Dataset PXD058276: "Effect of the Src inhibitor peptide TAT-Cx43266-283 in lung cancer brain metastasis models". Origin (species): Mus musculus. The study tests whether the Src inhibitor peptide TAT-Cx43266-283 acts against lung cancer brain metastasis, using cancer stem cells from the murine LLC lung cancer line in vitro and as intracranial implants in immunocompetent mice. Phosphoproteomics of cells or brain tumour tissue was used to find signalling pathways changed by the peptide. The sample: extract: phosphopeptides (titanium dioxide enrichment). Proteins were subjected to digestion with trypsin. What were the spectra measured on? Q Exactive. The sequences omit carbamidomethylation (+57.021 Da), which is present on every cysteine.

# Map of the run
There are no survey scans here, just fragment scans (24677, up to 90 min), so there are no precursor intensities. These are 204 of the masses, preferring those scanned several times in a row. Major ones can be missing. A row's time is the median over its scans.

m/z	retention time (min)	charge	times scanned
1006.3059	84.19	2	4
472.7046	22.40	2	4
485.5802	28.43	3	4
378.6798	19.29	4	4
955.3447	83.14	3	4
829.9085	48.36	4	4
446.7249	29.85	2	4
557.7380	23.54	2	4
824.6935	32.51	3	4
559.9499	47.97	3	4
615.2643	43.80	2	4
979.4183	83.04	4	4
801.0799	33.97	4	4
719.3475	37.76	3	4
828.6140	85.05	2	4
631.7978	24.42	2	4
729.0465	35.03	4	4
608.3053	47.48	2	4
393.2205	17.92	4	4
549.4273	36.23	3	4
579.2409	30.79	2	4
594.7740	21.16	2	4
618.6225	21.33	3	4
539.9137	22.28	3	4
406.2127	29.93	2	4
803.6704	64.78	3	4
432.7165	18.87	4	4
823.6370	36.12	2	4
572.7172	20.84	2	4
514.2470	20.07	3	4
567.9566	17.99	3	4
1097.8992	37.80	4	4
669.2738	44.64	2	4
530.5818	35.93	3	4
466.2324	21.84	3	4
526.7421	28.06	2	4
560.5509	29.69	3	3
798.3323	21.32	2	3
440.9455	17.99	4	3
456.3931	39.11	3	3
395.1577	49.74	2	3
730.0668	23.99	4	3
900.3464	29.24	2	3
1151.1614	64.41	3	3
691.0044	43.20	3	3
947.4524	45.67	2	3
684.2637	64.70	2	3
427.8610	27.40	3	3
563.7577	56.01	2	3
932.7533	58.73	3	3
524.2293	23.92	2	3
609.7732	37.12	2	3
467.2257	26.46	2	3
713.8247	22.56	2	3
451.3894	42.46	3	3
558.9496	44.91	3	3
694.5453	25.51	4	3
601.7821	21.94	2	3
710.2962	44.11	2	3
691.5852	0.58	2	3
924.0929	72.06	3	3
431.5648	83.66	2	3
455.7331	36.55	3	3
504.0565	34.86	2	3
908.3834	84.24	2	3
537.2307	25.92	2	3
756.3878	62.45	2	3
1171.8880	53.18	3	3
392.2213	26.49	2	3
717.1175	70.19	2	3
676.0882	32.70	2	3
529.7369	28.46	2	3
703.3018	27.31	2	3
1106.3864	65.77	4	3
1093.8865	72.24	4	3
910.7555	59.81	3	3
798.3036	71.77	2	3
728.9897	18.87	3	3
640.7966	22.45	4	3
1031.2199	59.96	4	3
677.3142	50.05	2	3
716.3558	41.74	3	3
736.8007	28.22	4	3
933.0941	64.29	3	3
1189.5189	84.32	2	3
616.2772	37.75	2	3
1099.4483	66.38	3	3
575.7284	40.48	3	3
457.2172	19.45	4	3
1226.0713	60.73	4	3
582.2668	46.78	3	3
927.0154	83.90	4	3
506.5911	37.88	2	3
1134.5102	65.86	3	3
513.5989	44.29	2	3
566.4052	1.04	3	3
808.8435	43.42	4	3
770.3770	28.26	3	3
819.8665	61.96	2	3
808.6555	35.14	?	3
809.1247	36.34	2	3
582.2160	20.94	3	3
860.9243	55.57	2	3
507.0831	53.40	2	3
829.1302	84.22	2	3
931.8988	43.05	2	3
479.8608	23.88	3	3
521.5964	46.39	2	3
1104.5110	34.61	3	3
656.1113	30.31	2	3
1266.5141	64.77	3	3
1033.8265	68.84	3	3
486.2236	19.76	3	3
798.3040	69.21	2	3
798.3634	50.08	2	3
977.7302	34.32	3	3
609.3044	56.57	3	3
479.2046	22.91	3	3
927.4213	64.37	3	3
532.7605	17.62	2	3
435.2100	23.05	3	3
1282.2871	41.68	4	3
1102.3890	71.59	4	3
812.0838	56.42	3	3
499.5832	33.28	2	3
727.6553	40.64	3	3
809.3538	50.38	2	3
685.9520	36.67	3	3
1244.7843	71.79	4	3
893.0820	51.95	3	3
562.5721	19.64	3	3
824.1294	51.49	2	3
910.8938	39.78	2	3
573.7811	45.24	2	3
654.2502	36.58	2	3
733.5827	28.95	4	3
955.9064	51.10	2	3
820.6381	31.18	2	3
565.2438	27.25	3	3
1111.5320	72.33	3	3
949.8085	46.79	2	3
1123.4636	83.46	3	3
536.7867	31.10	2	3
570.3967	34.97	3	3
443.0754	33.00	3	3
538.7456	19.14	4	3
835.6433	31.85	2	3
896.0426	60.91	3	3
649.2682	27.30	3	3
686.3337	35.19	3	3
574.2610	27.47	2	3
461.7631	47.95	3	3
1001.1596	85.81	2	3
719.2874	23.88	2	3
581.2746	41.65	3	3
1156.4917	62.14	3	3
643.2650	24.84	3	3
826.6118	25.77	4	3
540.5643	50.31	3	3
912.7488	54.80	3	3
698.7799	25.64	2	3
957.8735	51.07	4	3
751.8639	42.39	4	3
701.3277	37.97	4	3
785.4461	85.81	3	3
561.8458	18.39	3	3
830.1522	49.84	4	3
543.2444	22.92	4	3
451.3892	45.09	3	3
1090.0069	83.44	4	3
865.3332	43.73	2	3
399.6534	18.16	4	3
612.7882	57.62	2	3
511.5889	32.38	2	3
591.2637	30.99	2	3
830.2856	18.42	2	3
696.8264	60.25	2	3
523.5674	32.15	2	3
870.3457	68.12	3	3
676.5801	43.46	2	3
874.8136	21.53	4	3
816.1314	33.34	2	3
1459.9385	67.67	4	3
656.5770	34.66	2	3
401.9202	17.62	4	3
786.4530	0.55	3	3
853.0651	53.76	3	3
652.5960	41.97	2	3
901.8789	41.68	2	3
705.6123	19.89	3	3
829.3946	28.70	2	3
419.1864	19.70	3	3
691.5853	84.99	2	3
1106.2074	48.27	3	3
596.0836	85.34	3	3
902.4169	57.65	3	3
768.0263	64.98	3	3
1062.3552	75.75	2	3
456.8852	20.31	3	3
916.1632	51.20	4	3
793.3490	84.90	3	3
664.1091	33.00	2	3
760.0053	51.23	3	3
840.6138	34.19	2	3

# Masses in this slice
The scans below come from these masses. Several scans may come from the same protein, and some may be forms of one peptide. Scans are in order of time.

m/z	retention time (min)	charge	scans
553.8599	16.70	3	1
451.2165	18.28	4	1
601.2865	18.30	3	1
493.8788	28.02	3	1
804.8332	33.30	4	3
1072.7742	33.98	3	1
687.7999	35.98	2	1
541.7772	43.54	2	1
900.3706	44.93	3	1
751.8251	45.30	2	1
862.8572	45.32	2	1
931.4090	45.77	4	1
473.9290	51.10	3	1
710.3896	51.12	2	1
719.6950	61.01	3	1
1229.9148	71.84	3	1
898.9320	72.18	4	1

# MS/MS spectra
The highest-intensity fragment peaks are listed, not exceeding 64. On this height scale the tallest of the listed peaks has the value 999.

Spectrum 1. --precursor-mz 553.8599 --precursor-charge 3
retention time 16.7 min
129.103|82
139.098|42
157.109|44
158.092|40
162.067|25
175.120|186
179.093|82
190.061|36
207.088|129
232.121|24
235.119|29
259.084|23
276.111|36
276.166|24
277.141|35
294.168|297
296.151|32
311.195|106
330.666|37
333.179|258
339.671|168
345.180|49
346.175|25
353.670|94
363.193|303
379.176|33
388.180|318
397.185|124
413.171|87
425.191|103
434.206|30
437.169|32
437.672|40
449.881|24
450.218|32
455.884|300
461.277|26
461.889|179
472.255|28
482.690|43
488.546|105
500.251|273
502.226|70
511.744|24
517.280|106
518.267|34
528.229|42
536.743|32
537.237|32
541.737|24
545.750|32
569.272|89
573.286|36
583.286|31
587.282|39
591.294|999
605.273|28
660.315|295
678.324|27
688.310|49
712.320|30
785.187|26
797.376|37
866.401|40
Proposed peptide: unassigned

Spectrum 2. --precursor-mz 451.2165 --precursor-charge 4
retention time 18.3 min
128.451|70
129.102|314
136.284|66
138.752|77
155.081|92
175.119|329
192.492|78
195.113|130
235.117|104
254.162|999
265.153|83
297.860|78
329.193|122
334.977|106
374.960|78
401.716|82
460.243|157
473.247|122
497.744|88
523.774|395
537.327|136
Proposed peptide: RPHS[Phospho]PTTGSSQTRPGR - 85%
From: Ciliary rootlet coiled-coil protein 2 (Crocc2, F6XLV1)
Interpreted peaks: int(PG) at 155.081 | y1 at 175.119 | int(PH) at 235.117 | b2 at 254.162 | y3 at 329.193 | b4-H3PO4 at 460.243 | y9++ at 473.247 | y10++ at 523.774

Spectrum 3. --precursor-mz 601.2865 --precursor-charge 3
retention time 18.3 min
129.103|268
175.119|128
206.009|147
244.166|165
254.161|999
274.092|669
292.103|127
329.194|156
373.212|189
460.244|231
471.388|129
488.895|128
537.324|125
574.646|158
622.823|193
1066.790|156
Same neutral mass as scan 2, in a different charge state and at about the same time. Recurring here: scan 2's b2, y1 and y3.
Proposed peptide: RPHS[Phospho]PTTGSSQTRPGR - 90%
From: Ciliary rootlet coiled-coil protein 2 (Crocc2, F6XLV1)
Interpreted peaks: y1 at 175.119 | b2 at 254.161 | y3 at 329.194 | b3-H2O at 373.212 | b4-H3PO4 at 460.244 | y12++ at 622.823

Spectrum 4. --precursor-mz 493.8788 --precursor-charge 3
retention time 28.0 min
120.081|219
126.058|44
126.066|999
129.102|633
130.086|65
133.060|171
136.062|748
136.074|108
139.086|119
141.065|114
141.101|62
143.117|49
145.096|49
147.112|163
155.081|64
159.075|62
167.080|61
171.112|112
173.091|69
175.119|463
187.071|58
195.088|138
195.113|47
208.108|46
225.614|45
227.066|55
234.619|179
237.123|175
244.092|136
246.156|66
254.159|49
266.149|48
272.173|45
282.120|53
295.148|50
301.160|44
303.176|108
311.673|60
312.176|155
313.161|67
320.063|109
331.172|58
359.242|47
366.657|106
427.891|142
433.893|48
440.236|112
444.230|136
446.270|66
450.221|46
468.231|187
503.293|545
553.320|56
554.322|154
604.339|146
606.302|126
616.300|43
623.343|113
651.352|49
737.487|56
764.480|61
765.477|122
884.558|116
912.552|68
Proposed peptide: DQGHSSS[Phospho]PTGSLAR - 60% / DQGHSS[Phospho]SPTGSLAR - 25% / DQGHS[Phospho]SSPTGSLAR - 15%
From: NHS-like protein 2 (Nhsl2, B1AXH1)
Interpreted peaks, assuming the first: y1 at 175.119 | b2-NH3 at 227.066 | b2 at 244.092 | y2 at 246.156 | y3 at 359.242 | y4 at 446.270 | y5 at 503.293 | y6 at 604.339

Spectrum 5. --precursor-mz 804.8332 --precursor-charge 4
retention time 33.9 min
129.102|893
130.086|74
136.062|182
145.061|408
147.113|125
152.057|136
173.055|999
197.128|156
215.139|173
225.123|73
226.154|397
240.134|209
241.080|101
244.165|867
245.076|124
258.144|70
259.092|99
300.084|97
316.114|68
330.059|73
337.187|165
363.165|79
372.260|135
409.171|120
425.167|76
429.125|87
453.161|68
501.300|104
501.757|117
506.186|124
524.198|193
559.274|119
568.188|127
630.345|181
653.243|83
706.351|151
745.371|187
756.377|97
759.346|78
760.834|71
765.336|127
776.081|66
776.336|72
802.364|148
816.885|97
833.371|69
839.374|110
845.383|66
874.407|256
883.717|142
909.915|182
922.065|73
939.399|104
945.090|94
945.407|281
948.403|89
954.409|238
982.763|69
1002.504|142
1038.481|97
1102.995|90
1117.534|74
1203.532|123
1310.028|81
Proposed peptide: none found

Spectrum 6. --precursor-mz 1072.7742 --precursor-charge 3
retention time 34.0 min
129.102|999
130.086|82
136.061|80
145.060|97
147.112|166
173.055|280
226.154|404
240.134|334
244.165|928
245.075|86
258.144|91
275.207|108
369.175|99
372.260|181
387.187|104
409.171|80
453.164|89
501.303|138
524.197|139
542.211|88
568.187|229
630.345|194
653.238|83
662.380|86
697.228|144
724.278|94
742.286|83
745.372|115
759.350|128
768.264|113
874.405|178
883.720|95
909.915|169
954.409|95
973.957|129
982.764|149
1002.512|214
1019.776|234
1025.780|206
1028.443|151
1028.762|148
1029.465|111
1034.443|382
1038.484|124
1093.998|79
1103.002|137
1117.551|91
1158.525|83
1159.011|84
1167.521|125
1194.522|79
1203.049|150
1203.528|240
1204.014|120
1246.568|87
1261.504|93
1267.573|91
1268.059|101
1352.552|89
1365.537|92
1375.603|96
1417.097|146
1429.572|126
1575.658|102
Proposed peptide: no peptide assigned

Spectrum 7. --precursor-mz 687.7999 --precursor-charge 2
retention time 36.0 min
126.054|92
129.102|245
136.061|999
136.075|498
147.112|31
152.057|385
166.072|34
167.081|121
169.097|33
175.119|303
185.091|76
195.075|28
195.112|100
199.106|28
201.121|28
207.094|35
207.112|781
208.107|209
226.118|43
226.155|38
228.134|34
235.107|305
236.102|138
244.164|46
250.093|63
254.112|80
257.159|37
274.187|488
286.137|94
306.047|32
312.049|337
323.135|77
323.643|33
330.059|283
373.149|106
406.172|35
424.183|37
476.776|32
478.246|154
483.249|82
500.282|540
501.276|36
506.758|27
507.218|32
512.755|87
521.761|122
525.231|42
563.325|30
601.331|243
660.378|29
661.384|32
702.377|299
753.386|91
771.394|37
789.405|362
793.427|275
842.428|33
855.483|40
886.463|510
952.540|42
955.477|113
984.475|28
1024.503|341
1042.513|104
Proposed peptide: AYSS[Phospho]PSTTPEVR - 98%
From: Protein Smaug homolog 1 (Samd4a, Q8CBY1)
Interpreted peaks: immonium Y at 136.075 | int(PS-H2O) at 167.081 | y1 at 175.119 | int(PS) at 185.091 | int(TP) at 199.106 | a2 at 207.112 | b2 at 235.107 | y2-NH3 at 257.159 | y2 at 274.187 | int(PST) at 286.137 | y9-H3PO4++ at 478.246 | y4 at 500.282 | y10-H3PO4++ at 521.761 | y5 at 601.331 | y6 at 702.377 | y7-H2O at 771.394 | y7 at 789.405 | y8 at 886.463 | y9-H3PO4 at 955.477 | y10-H3PO4 at 1042.513

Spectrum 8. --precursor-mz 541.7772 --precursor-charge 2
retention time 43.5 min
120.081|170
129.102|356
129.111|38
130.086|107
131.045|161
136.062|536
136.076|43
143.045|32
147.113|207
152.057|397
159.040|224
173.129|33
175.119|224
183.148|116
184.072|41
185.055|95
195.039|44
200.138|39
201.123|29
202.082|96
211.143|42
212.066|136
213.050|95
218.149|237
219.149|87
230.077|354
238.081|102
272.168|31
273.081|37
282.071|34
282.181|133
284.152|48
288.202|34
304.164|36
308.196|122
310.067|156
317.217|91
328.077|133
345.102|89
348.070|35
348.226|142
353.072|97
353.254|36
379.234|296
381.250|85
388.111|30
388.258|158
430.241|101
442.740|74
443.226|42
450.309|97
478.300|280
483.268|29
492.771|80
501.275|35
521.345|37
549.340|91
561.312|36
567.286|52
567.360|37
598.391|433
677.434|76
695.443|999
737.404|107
Proposed peptide: [Carbamyl]-DNDPPIAVAK - 55%
From: Protein disulfide-isomerase A4 (Pdia4, P08003), if the peptide is right
Interpreted peaks: y1-H2O at 129.102 | y1-NH3 at 130.086 | a1 at 131.045 | y1 at 147.113 | b1 at 159.040 | y2-H2O at 200.138 | y2-NH3 at 201.123 | y2 at 218.149 | b2 at 273.081 | int(PIA) at 282.181 | int(PPI) at 308.196 | y3 at 317.217 | y7++ at 348.226 | int(PPIA) at 379.234 | int(PIAV) at 381.250 | b3 at 388.111 | y4 at 388.258 | int(PPIAV) at 478.300 | int(PPIAVA) at 549.340 | y6 at 598.391 | y7 at 695.443

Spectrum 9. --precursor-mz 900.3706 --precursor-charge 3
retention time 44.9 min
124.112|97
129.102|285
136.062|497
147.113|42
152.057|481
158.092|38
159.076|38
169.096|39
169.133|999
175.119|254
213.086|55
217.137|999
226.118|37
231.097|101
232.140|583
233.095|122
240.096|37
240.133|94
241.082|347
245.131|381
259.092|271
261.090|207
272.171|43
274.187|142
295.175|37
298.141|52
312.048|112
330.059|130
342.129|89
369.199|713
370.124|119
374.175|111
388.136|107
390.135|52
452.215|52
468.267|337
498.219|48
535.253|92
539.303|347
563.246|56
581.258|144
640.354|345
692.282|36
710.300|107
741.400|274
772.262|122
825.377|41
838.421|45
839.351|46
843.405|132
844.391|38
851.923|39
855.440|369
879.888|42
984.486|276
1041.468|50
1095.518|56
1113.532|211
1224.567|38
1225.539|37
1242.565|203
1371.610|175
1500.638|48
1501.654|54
Proposed peptide: IMEETS[Phospho]GIEEEEEEENTTAVHGR - 60% / IMEET[Phospho]SGIEEEEEEENTTAVHGR - 40%
From: Bromodomain adjacent to zinc finger domain protein 2A (Baz2a, Q91YE5)
Interpreted peaks, assuming the first: y1-NH3 at 158.092 | y1 at 175.119 | int(ET-H2O) at 213.086 | a2 at 217.137 | int(ET) at 231.097 | y2 at 232.140 | int(ME-CO) at 233.095 | int(EE-H2O) at 241.082 | b2 at 245.131 | int(EE) at 259.092 | int(ME) at 261.090 | y3 at 369.199 | int(EEE-H2O) at 370.124 | b3 at 374.175 | int(EEE) at 388.136 | int(MEE) at 390.135 | y4 at 468.267 | y5 at 539.303 | y6 at 640.354 | y7 at 741.400 | y8-NH3 at 838.421 | y8 at 855.440 | y9 at 984.486 | y10-H2O at 1095.518 | y10 at 1113.532 | y11-H2O at 1224.567 | y11-NH3 at 1225.539 | y11 at 1242.565 | y12 at 1371.610 | y13 at 1500.638 | y13 M+1 at 1501.654

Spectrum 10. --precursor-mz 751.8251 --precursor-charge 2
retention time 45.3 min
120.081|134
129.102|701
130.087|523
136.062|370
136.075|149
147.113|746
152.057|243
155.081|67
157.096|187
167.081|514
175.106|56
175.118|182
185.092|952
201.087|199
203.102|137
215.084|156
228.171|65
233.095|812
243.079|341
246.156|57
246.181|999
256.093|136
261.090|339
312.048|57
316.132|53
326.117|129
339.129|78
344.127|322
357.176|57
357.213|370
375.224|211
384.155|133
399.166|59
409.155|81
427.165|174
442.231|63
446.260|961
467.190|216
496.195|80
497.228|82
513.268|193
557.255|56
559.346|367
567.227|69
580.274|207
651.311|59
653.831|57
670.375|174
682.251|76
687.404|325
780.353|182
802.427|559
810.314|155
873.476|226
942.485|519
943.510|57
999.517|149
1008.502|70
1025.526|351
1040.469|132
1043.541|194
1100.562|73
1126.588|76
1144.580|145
Proposed peptide: EMTTS[Phospho]ADQIAEVK - 99%
From: Protein phosphatase Slingshot homolog 2 (Ssh2, Q5SW75)
Interpreted peaks: y1-H2O at 129.102 | y1-NH3 at 130.087 | y1 at 147.113 | int(TT-CO) at 175.106 | int(TT-H2O) at 185.092 | int(AE) at 201.087 | int(TT) at 203.102 | y2-H2O at 228.171 | a2 at 233.095 | b2-H2O at 243.079 | y2 at 246.181 | b2 at 261.090 | b3-H2O at 344.127 | int(DQI) at 357.176 | y3-H2O at 357.213 | y3 at 375.224 | int(QIAE) at 442.231 | y4 at 446.260 | y5 at 559.346 | y6-NH3 at 670.375 | y6 at 687.404 | y7 at 802.427 | y8 at 873.476 | y9-H3PO4 at 942.485 | y9 at 1040.469 | y10-H3PO4 at 1043.541 | y11-H3PO4 at 1144.580

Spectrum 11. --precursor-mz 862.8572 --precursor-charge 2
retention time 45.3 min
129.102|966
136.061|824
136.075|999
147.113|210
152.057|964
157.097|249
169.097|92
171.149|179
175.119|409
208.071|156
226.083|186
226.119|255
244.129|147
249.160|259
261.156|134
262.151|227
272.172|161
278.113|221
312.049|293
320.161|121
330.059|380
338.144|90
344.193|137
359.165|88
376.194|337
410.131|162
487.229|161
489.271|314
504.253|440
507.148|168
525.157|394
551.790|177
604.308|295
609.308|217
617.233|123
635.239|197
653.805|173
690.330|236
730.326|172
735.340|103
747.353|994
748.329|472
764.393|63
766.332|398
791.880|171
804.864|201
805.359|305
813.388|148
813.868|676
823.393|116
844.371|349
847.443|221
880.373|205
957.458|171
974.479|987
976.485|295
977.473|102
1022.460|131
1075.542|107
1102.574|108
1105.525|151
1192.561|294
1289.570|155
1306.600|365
Proposed peptide: [Gln->pyro-Glu]-QNS[Phospho]DDKLNGWQNSR - 99%
From: Protein Smaug homolog 1 (Samd4a, Q8CBY1)
Interpreted peaks: y1 at 175.119 | b2-H2O at 208.071 | b2 at 226.083 | y2 at 262.151 | y3-NH3 at 359.165 | y3 at 376.194 | b4-H3PO4 at 410.131 | y4-NH3 at 487.229 | y4 at 504.253 | b5-H3PO4 at 525.157 | y9++ at 551.790 | y10++ at 609.308 | y5 at 690.330 | y6-NH3 at 730.326 | y6 at 747.353 | b7-H3PO4 at 766.332 | precursor-H3PO4++ at 813.868 | y7-NH3 at 844.371 | b8-H3PO4 at 880.373 | y8-NH3 at 957.458 | y8 at 974.479 | y9 at 1102.574

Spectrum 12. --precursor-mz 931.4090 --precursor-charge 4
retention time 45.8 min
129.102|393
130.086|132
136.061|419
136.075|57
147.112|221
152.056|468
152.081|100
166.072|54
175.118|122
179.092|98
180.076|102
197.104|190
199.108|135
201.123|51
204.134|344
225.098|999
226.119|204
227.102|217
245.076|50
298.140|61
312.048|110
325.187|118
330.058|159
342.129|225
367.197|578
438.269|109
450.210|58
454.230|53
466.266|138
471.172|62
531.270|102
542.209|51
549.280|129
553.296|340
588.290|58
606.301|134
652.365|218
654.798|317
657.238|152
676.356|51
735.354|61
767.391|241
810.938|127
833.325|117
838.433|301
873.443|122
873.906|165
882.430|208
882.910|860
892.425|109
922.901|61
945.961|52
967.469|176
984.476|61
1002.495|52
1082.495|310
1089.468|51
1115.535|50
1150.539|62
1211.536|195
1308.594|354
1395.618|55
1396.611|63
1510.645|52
Proposed peptide: HSPQVGPGLEKEDKADS[Phospho]DLEDSPEDEADVSVYGK - 85% / HSPQVGPGLEKEDKADSDLEDS[Phospho]PEDEADVSVYGK - 10%
From: Kinesin-like protein KIF20A (Kif20a, P97329)
Interpreted peaks, assuming the first: y1-H2O at 129.102 | y1-NH3 at 130.086 | immonium Y at 136.075 | y1 at 147.112 | a2 at 197.104 | int(PE-CO) at 199.108 | y2 at 204.134 | b2 at 225.098 | int(PQ) at 226.119 | int(PE) at 227.102 | int(ED) at 245.076 | int(PQV) at 325.187 | int(PED) at 342.129 | y3 at 367.197 | b4 at 450.210 | y4 at 466.266 | int(PEDE) at 471.172 | b5-H2O at 531.270 | int(PEDEA) at 542.209 | b5 at 549.280 | y5 at 553.296 | b6-H2O at 588.290 | b6 at 606.301 | y6 at 652.365 | y12++ at 654.798 | int(PEDEAD) at 657.238 | y7 at 767.391 | y8 at 838.433 | y9 at 967.469 | b10-H2O at 984.476 | b10 at 1002.495 | y10 at 1082.495 | y11 at 1211.536 | y12 at 1308.594 | y13 at 1395.618 | y13 M+1 at 1396.611 | y14 at 1510.645

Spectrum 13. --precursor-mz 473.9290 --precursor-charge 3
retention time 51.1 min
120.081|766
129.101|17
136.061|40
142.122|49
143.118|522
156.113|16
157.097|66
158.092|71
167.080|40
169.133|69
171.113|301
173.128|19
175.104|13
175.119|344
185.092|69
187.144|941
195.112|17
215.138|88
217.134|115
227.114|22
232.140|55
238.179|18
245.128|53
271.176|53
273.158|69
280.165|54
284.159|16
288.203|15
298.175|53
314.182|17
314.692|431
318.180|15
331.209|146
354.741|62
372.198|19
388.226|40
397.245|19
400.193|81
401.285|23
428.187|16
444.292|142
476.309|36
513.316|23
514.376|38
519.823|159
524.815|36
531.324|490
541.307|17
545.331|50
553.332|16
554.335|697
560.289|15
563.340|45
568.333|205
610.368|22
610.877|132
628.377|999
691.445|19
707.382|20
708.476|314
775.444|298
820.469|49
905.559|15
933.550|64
Proposed peptide: TLS[Phospho]SSRPPLLLR - 99%
From: Eukaryotic elongation factor 2 kinase (Eef2k, O08796)
Interpreted peaks: y1-NH3 at 158.092 | y1 at 175.119 | a2 at 187.144 | b2 at 215.138 | y2-NH3 at 271.176 | b3-H3PO4 at 284.159 | y2 at 288.203 | y6++ at 354.741 | y3 at 401.285 | y8++ at 476.309 | y4 at 514.376 | y9++ at 519.823 | y10-H3PO4++ at 554.335 | y11-H3PO4++ at 610.877 | y6-NH3 at 691.445 | y6 at 708.476

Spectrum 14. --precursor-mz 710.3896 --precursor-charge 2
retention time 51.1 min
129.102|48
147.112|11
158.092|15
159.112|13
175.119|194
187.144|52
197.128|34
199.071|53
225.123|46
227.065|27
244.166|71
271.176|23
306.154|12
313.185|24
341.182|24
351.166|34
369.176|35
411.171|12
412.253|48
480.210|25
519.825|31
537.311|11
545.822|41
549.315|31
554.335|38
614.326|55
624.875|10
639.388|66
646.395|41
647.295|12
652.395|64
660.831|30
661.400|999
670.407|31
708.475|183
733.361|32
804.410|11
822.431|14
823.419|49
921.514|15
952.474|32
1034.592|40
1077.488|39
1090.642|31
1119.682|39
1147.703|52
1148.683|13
Same neutral mass as scan 13, in a different charge state and at about the same time. Shared peaks include that scan's y1, y6 and y9++.
Proposed peptide: TLS[Phospho]SSRPPLLLR - 85% / T[Phospho]LSSSRPPLLLR - 5%
From: Eukaryotic elongation factor 2 kinase (Eef2k, O08796)
Interpreted peaks, assuming the first: y1-NH3 at 158.092 | y1 at 175.119 | a2 at 187.144 | b2-H2O at 197.128 | y2-NH3 at 271.176 | y9++ at 519.825 | y10-H3PO4++ at 554.335 | b6-H3PO4 at 614.326 | precursor-H3PO4++ at 661.400 | y6 at 708.475 | b9-H3PO4 at 921.514 | b10-H3PO4 at 1034.592 | b11-H3PO4 at 1147.703

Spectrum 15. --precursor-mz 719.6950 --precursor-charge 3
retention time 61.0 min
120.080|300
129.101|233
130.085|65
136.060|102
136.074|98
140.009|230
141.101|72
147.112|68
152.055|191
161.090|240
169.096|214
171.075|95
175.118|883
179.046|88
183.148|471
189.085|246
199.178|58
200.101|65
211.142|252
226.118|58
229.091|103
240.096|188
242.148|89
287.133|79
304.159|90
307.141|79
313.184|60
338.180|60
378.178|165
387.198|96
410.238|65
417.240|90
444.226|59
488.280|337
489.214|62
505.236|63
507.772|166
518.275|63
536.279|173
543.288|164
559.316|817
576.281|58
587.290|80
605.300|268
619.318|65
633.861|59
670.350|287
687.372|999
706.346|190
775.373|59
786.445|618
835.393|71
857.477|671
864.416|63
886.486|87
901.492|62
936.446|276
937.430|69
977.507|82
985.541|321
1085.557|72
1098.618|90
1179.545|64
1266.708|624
Proposed peptide: TSS[Phospho]PTSLHPALQAVQAAIER - 90%
From: Ciliary rootlet coiled-coil protein 2 (Crocc2, F6XLV1)
Interpreted peaks: int(PA-CO) at 141.101 | a2 at 161.090 | int(PA) at 169.096 | b2-H2O at 171.075 | y1 at 175.118 | b2 at 189.085 | int(QA) at 200.101 | int(LQ) at 242.148 | y2-NH3 at 287.133 | y2 at 304.159 | int(ALQ) at 313.184 | int(SLH) at 338.180 | int(PALQ) at 410.238 | y3 at 417.240 | y4 at 488.280 | int(PTSLH) at 536.279 | y5 at 559.316 | y12++ at 633.861 | y6-NH3 at 670.350 | y6 at 687.372 | y7 at 786.445 | b16++ at 835.393 | y8 at 857.477 | y17++ at 901.492 | y9 at 985.541 | y10 at 1098.618 | y12 at 1266.708

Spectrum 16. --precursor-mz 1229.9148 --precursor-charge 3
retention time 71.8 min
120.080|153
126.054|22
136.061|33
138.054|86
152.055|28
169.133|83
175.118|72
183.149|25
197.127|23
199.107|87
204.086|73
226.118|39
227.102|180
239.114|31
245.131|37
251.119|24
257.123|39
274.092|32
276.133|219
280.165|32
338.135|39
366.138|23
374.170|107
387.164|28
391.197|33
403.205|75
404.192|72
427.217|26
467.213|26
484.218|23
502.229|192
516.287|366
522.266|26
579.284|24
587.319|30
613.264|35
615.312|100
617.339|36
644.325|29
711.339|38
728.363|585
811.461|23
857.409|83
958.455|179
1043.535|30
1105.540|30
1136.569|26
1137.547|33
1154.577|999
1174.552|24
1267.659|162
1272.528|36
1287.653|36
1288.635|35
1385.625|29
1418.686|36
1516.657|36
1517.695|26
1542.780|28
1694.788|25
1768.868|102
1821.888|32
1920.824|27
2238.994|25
Proposed peptide: SLPVHTS[Phospho]PQNMLMFQQPEFQLPVTEPDINNR - 55% / S[Phospho]LPVHTSPQNMLMFQQPEFQLPVTEPDINNR - 25% / SLPVHT[Phospho]SPQNMLMFQQPEFQLPVTEPDINNR - 10%
From: Protein Smaug homolog 1 (Samd4a, Q8CBY1)
Interpreted peaks, assuming the first: immonium F at 120.080 | int(PV-CO) at 169.133 | y1 at 175.118 | int(PV) at 197.127 | int(PE-CO) at 199.107 | int(PQ) at 226.118 | int(PE) at 227.102 | int(HT) at 239.114 | int(ML) at 245.131 | int(QQ) at 257.123 | int(FQ) at 276.133 | b3-H2O at 280.165 | int(PEF) at 374.170 | y3 at 403.205 | int(FQQ) at 404.192 | int(PVTE) at 427.217 | int(QPEF) at 502.229 | y4 at 516.287 | b10-H3PO4++ at 522.266 | int(PEFQL) at 615.312 | b6-H2O at 617.339 | b12-H3PO4++ at 644.325 | y6-NH3 at 711.339 | y6 at 728.363 | y7 at 857.409 | y8 at 958.455 | b10-H3PO4 at 1043.535 | y10-H2O at 1136.569 | y10-NH3 at 1137.547 | y10 at 1154.577 | b11-H3PO4 at 1174.552 | y11 at 1267.659 | b11 at 1272.528 | b12-H3PO4 at 1287.653 | b12 at 1385.625 | b13-H3PO4 at 1418.686 | b13 at 1516.657 | y13 at 1542.780 | y15 at 1768.868 | b16-H3PO4 at 1821.888

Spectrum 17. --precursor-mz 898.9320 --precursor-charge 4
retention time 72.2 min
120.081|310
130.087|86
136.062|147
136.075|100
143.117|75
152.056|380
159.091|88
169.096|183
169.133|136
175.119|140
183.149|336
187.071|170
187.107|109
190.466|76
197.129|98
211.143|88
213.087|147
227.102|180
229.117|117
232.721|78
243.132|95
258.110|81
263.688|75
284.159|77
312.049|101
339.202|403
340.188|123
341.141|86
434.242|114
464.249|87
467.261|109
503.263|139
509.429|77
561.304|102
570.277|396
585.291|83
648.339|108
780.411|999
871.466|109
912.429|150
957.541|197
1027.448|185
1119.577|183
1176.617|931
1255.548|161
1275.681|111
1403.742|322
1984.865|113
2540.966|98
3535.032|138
Proposed peptide: VSPPAS[Phospho]PT[Phospho]LDVELGAGEAPLQGAVGPELPLGGSHGR - 55% / VS[Phospho]PPAS[Phospho]PTLDVELGAGEAPLQGAVGPELPLGGSHGR - 30%
From: E3 ubiquitin-protein ligase SH3RF1 (Sh3rf1, Q69ZI1)
Interpreted peaks, assuming the first: b2-H2O at 169.096 | y1 at 175.119 | int(PL-CO) at 183.149 | int(GE) at 187.071 | b2 at 187.107 | int(PL) at 211.143 | int(PE) at 227.102 | int(LD) at 229.117 | int(EL) at 243.132 | int(AGE) at 258.110 | b3 at 284.159 | int(PLQ) at 339.202 | int(PEL) at 340.188 | b5-H2O at 434.242 | int(PLQGA) at 467.261 | y10-NH3++ at 503.263 | y6 at 570.277 | y8 at 780.411 | y18++ at 871.466 | b9-H3PO4 at 912.429 | b10-H3PO4 at 1027.448 | y11 at 1119.577 | y12 at 1176.617 | b12-H3PO4 at 1255.548 | y13 at 1275.681 | y15 at 1403.742

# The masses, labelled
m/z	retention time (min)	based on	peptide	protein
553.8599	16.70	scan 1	no label	-
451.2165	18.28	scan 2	RPHS[Phospho]PTTGSSQTRPGR	Crocc2
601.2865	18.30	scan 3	RPHS[Phospho]PTTGSSQTRPGR	Crocc2
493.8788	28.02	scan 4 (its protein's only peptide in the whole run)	DQGHSSS[Phospho]PTGSLAR (site uncertain)	Nhsl2 (rests on one peptide)
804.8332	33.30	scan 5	no label	-
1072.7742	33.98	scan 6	no label	-
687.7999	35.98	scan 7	AYSS[Phospho]PSTTPEVR	Samd4a
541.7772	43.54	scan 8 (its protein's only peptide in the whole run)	[Carbamyl]-DNDPPIAVAK (uncertain)	Pdia4, if the peptide is right (rests on one peptide)
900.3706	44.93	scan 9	IMEETS[Phospho]GIEEEEEEENTTAVHGR (site uncertain)	Baz2a
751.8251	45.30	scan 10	EMTTS[Phospho]ADQIAEVK	Ssh2
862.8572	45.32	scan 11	[Gln->pyro-Glu]-QNS[Phospho]DDKLNGWQNSR	Samd4a
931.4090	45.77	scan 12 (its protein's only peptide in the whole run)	HSPQVGPGLEKEDKADS[Phospho]DLEDSPEDEADVSVYGK (site uncertain)	Kif20a (rests on one peptide)
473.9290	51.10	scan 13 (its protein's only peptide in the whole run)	TLS[Phospho]SSRPPLLLR	Eef2k (rests on one peptide)
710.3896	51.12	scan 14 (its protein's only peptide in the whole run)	TLS[Phospho]SSRPPLLLR (site uncertain)	Eef2k (rests on one peptide)
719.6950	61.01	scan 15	TSS[Phospho]PTSLHPALQAVQAAIER	Crocc2
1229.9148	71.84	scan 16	SLPVHTS[Phospho]PQNMLMFQQPEFQLPVTEPDINNR (site uncertain)	Samd4a
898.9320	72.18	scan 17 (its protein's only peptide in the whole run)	VSPPAS[Phospho]PT[Phospho]LDVELGAGEAPLQGAVGPELPLGGSHGR (site uncertain)	Sh3rf1 (rests on one peptide)

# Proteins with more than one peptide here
- Scans 2, 3 and 15: 2 peptides of Ciliary rootlet coiled-coil protein 2 (Crocc2, F6XLV1). These scans cover residues 416-435 and 1346-1361 of its 1638 residues.
- Scans 7, 11 and 16: 3 peptides of Protein Smaug homolog 1 (Samd4a, Q8CBY1). These scans cover residues 181-194, 417-428 and 658-688 of its 711 residues.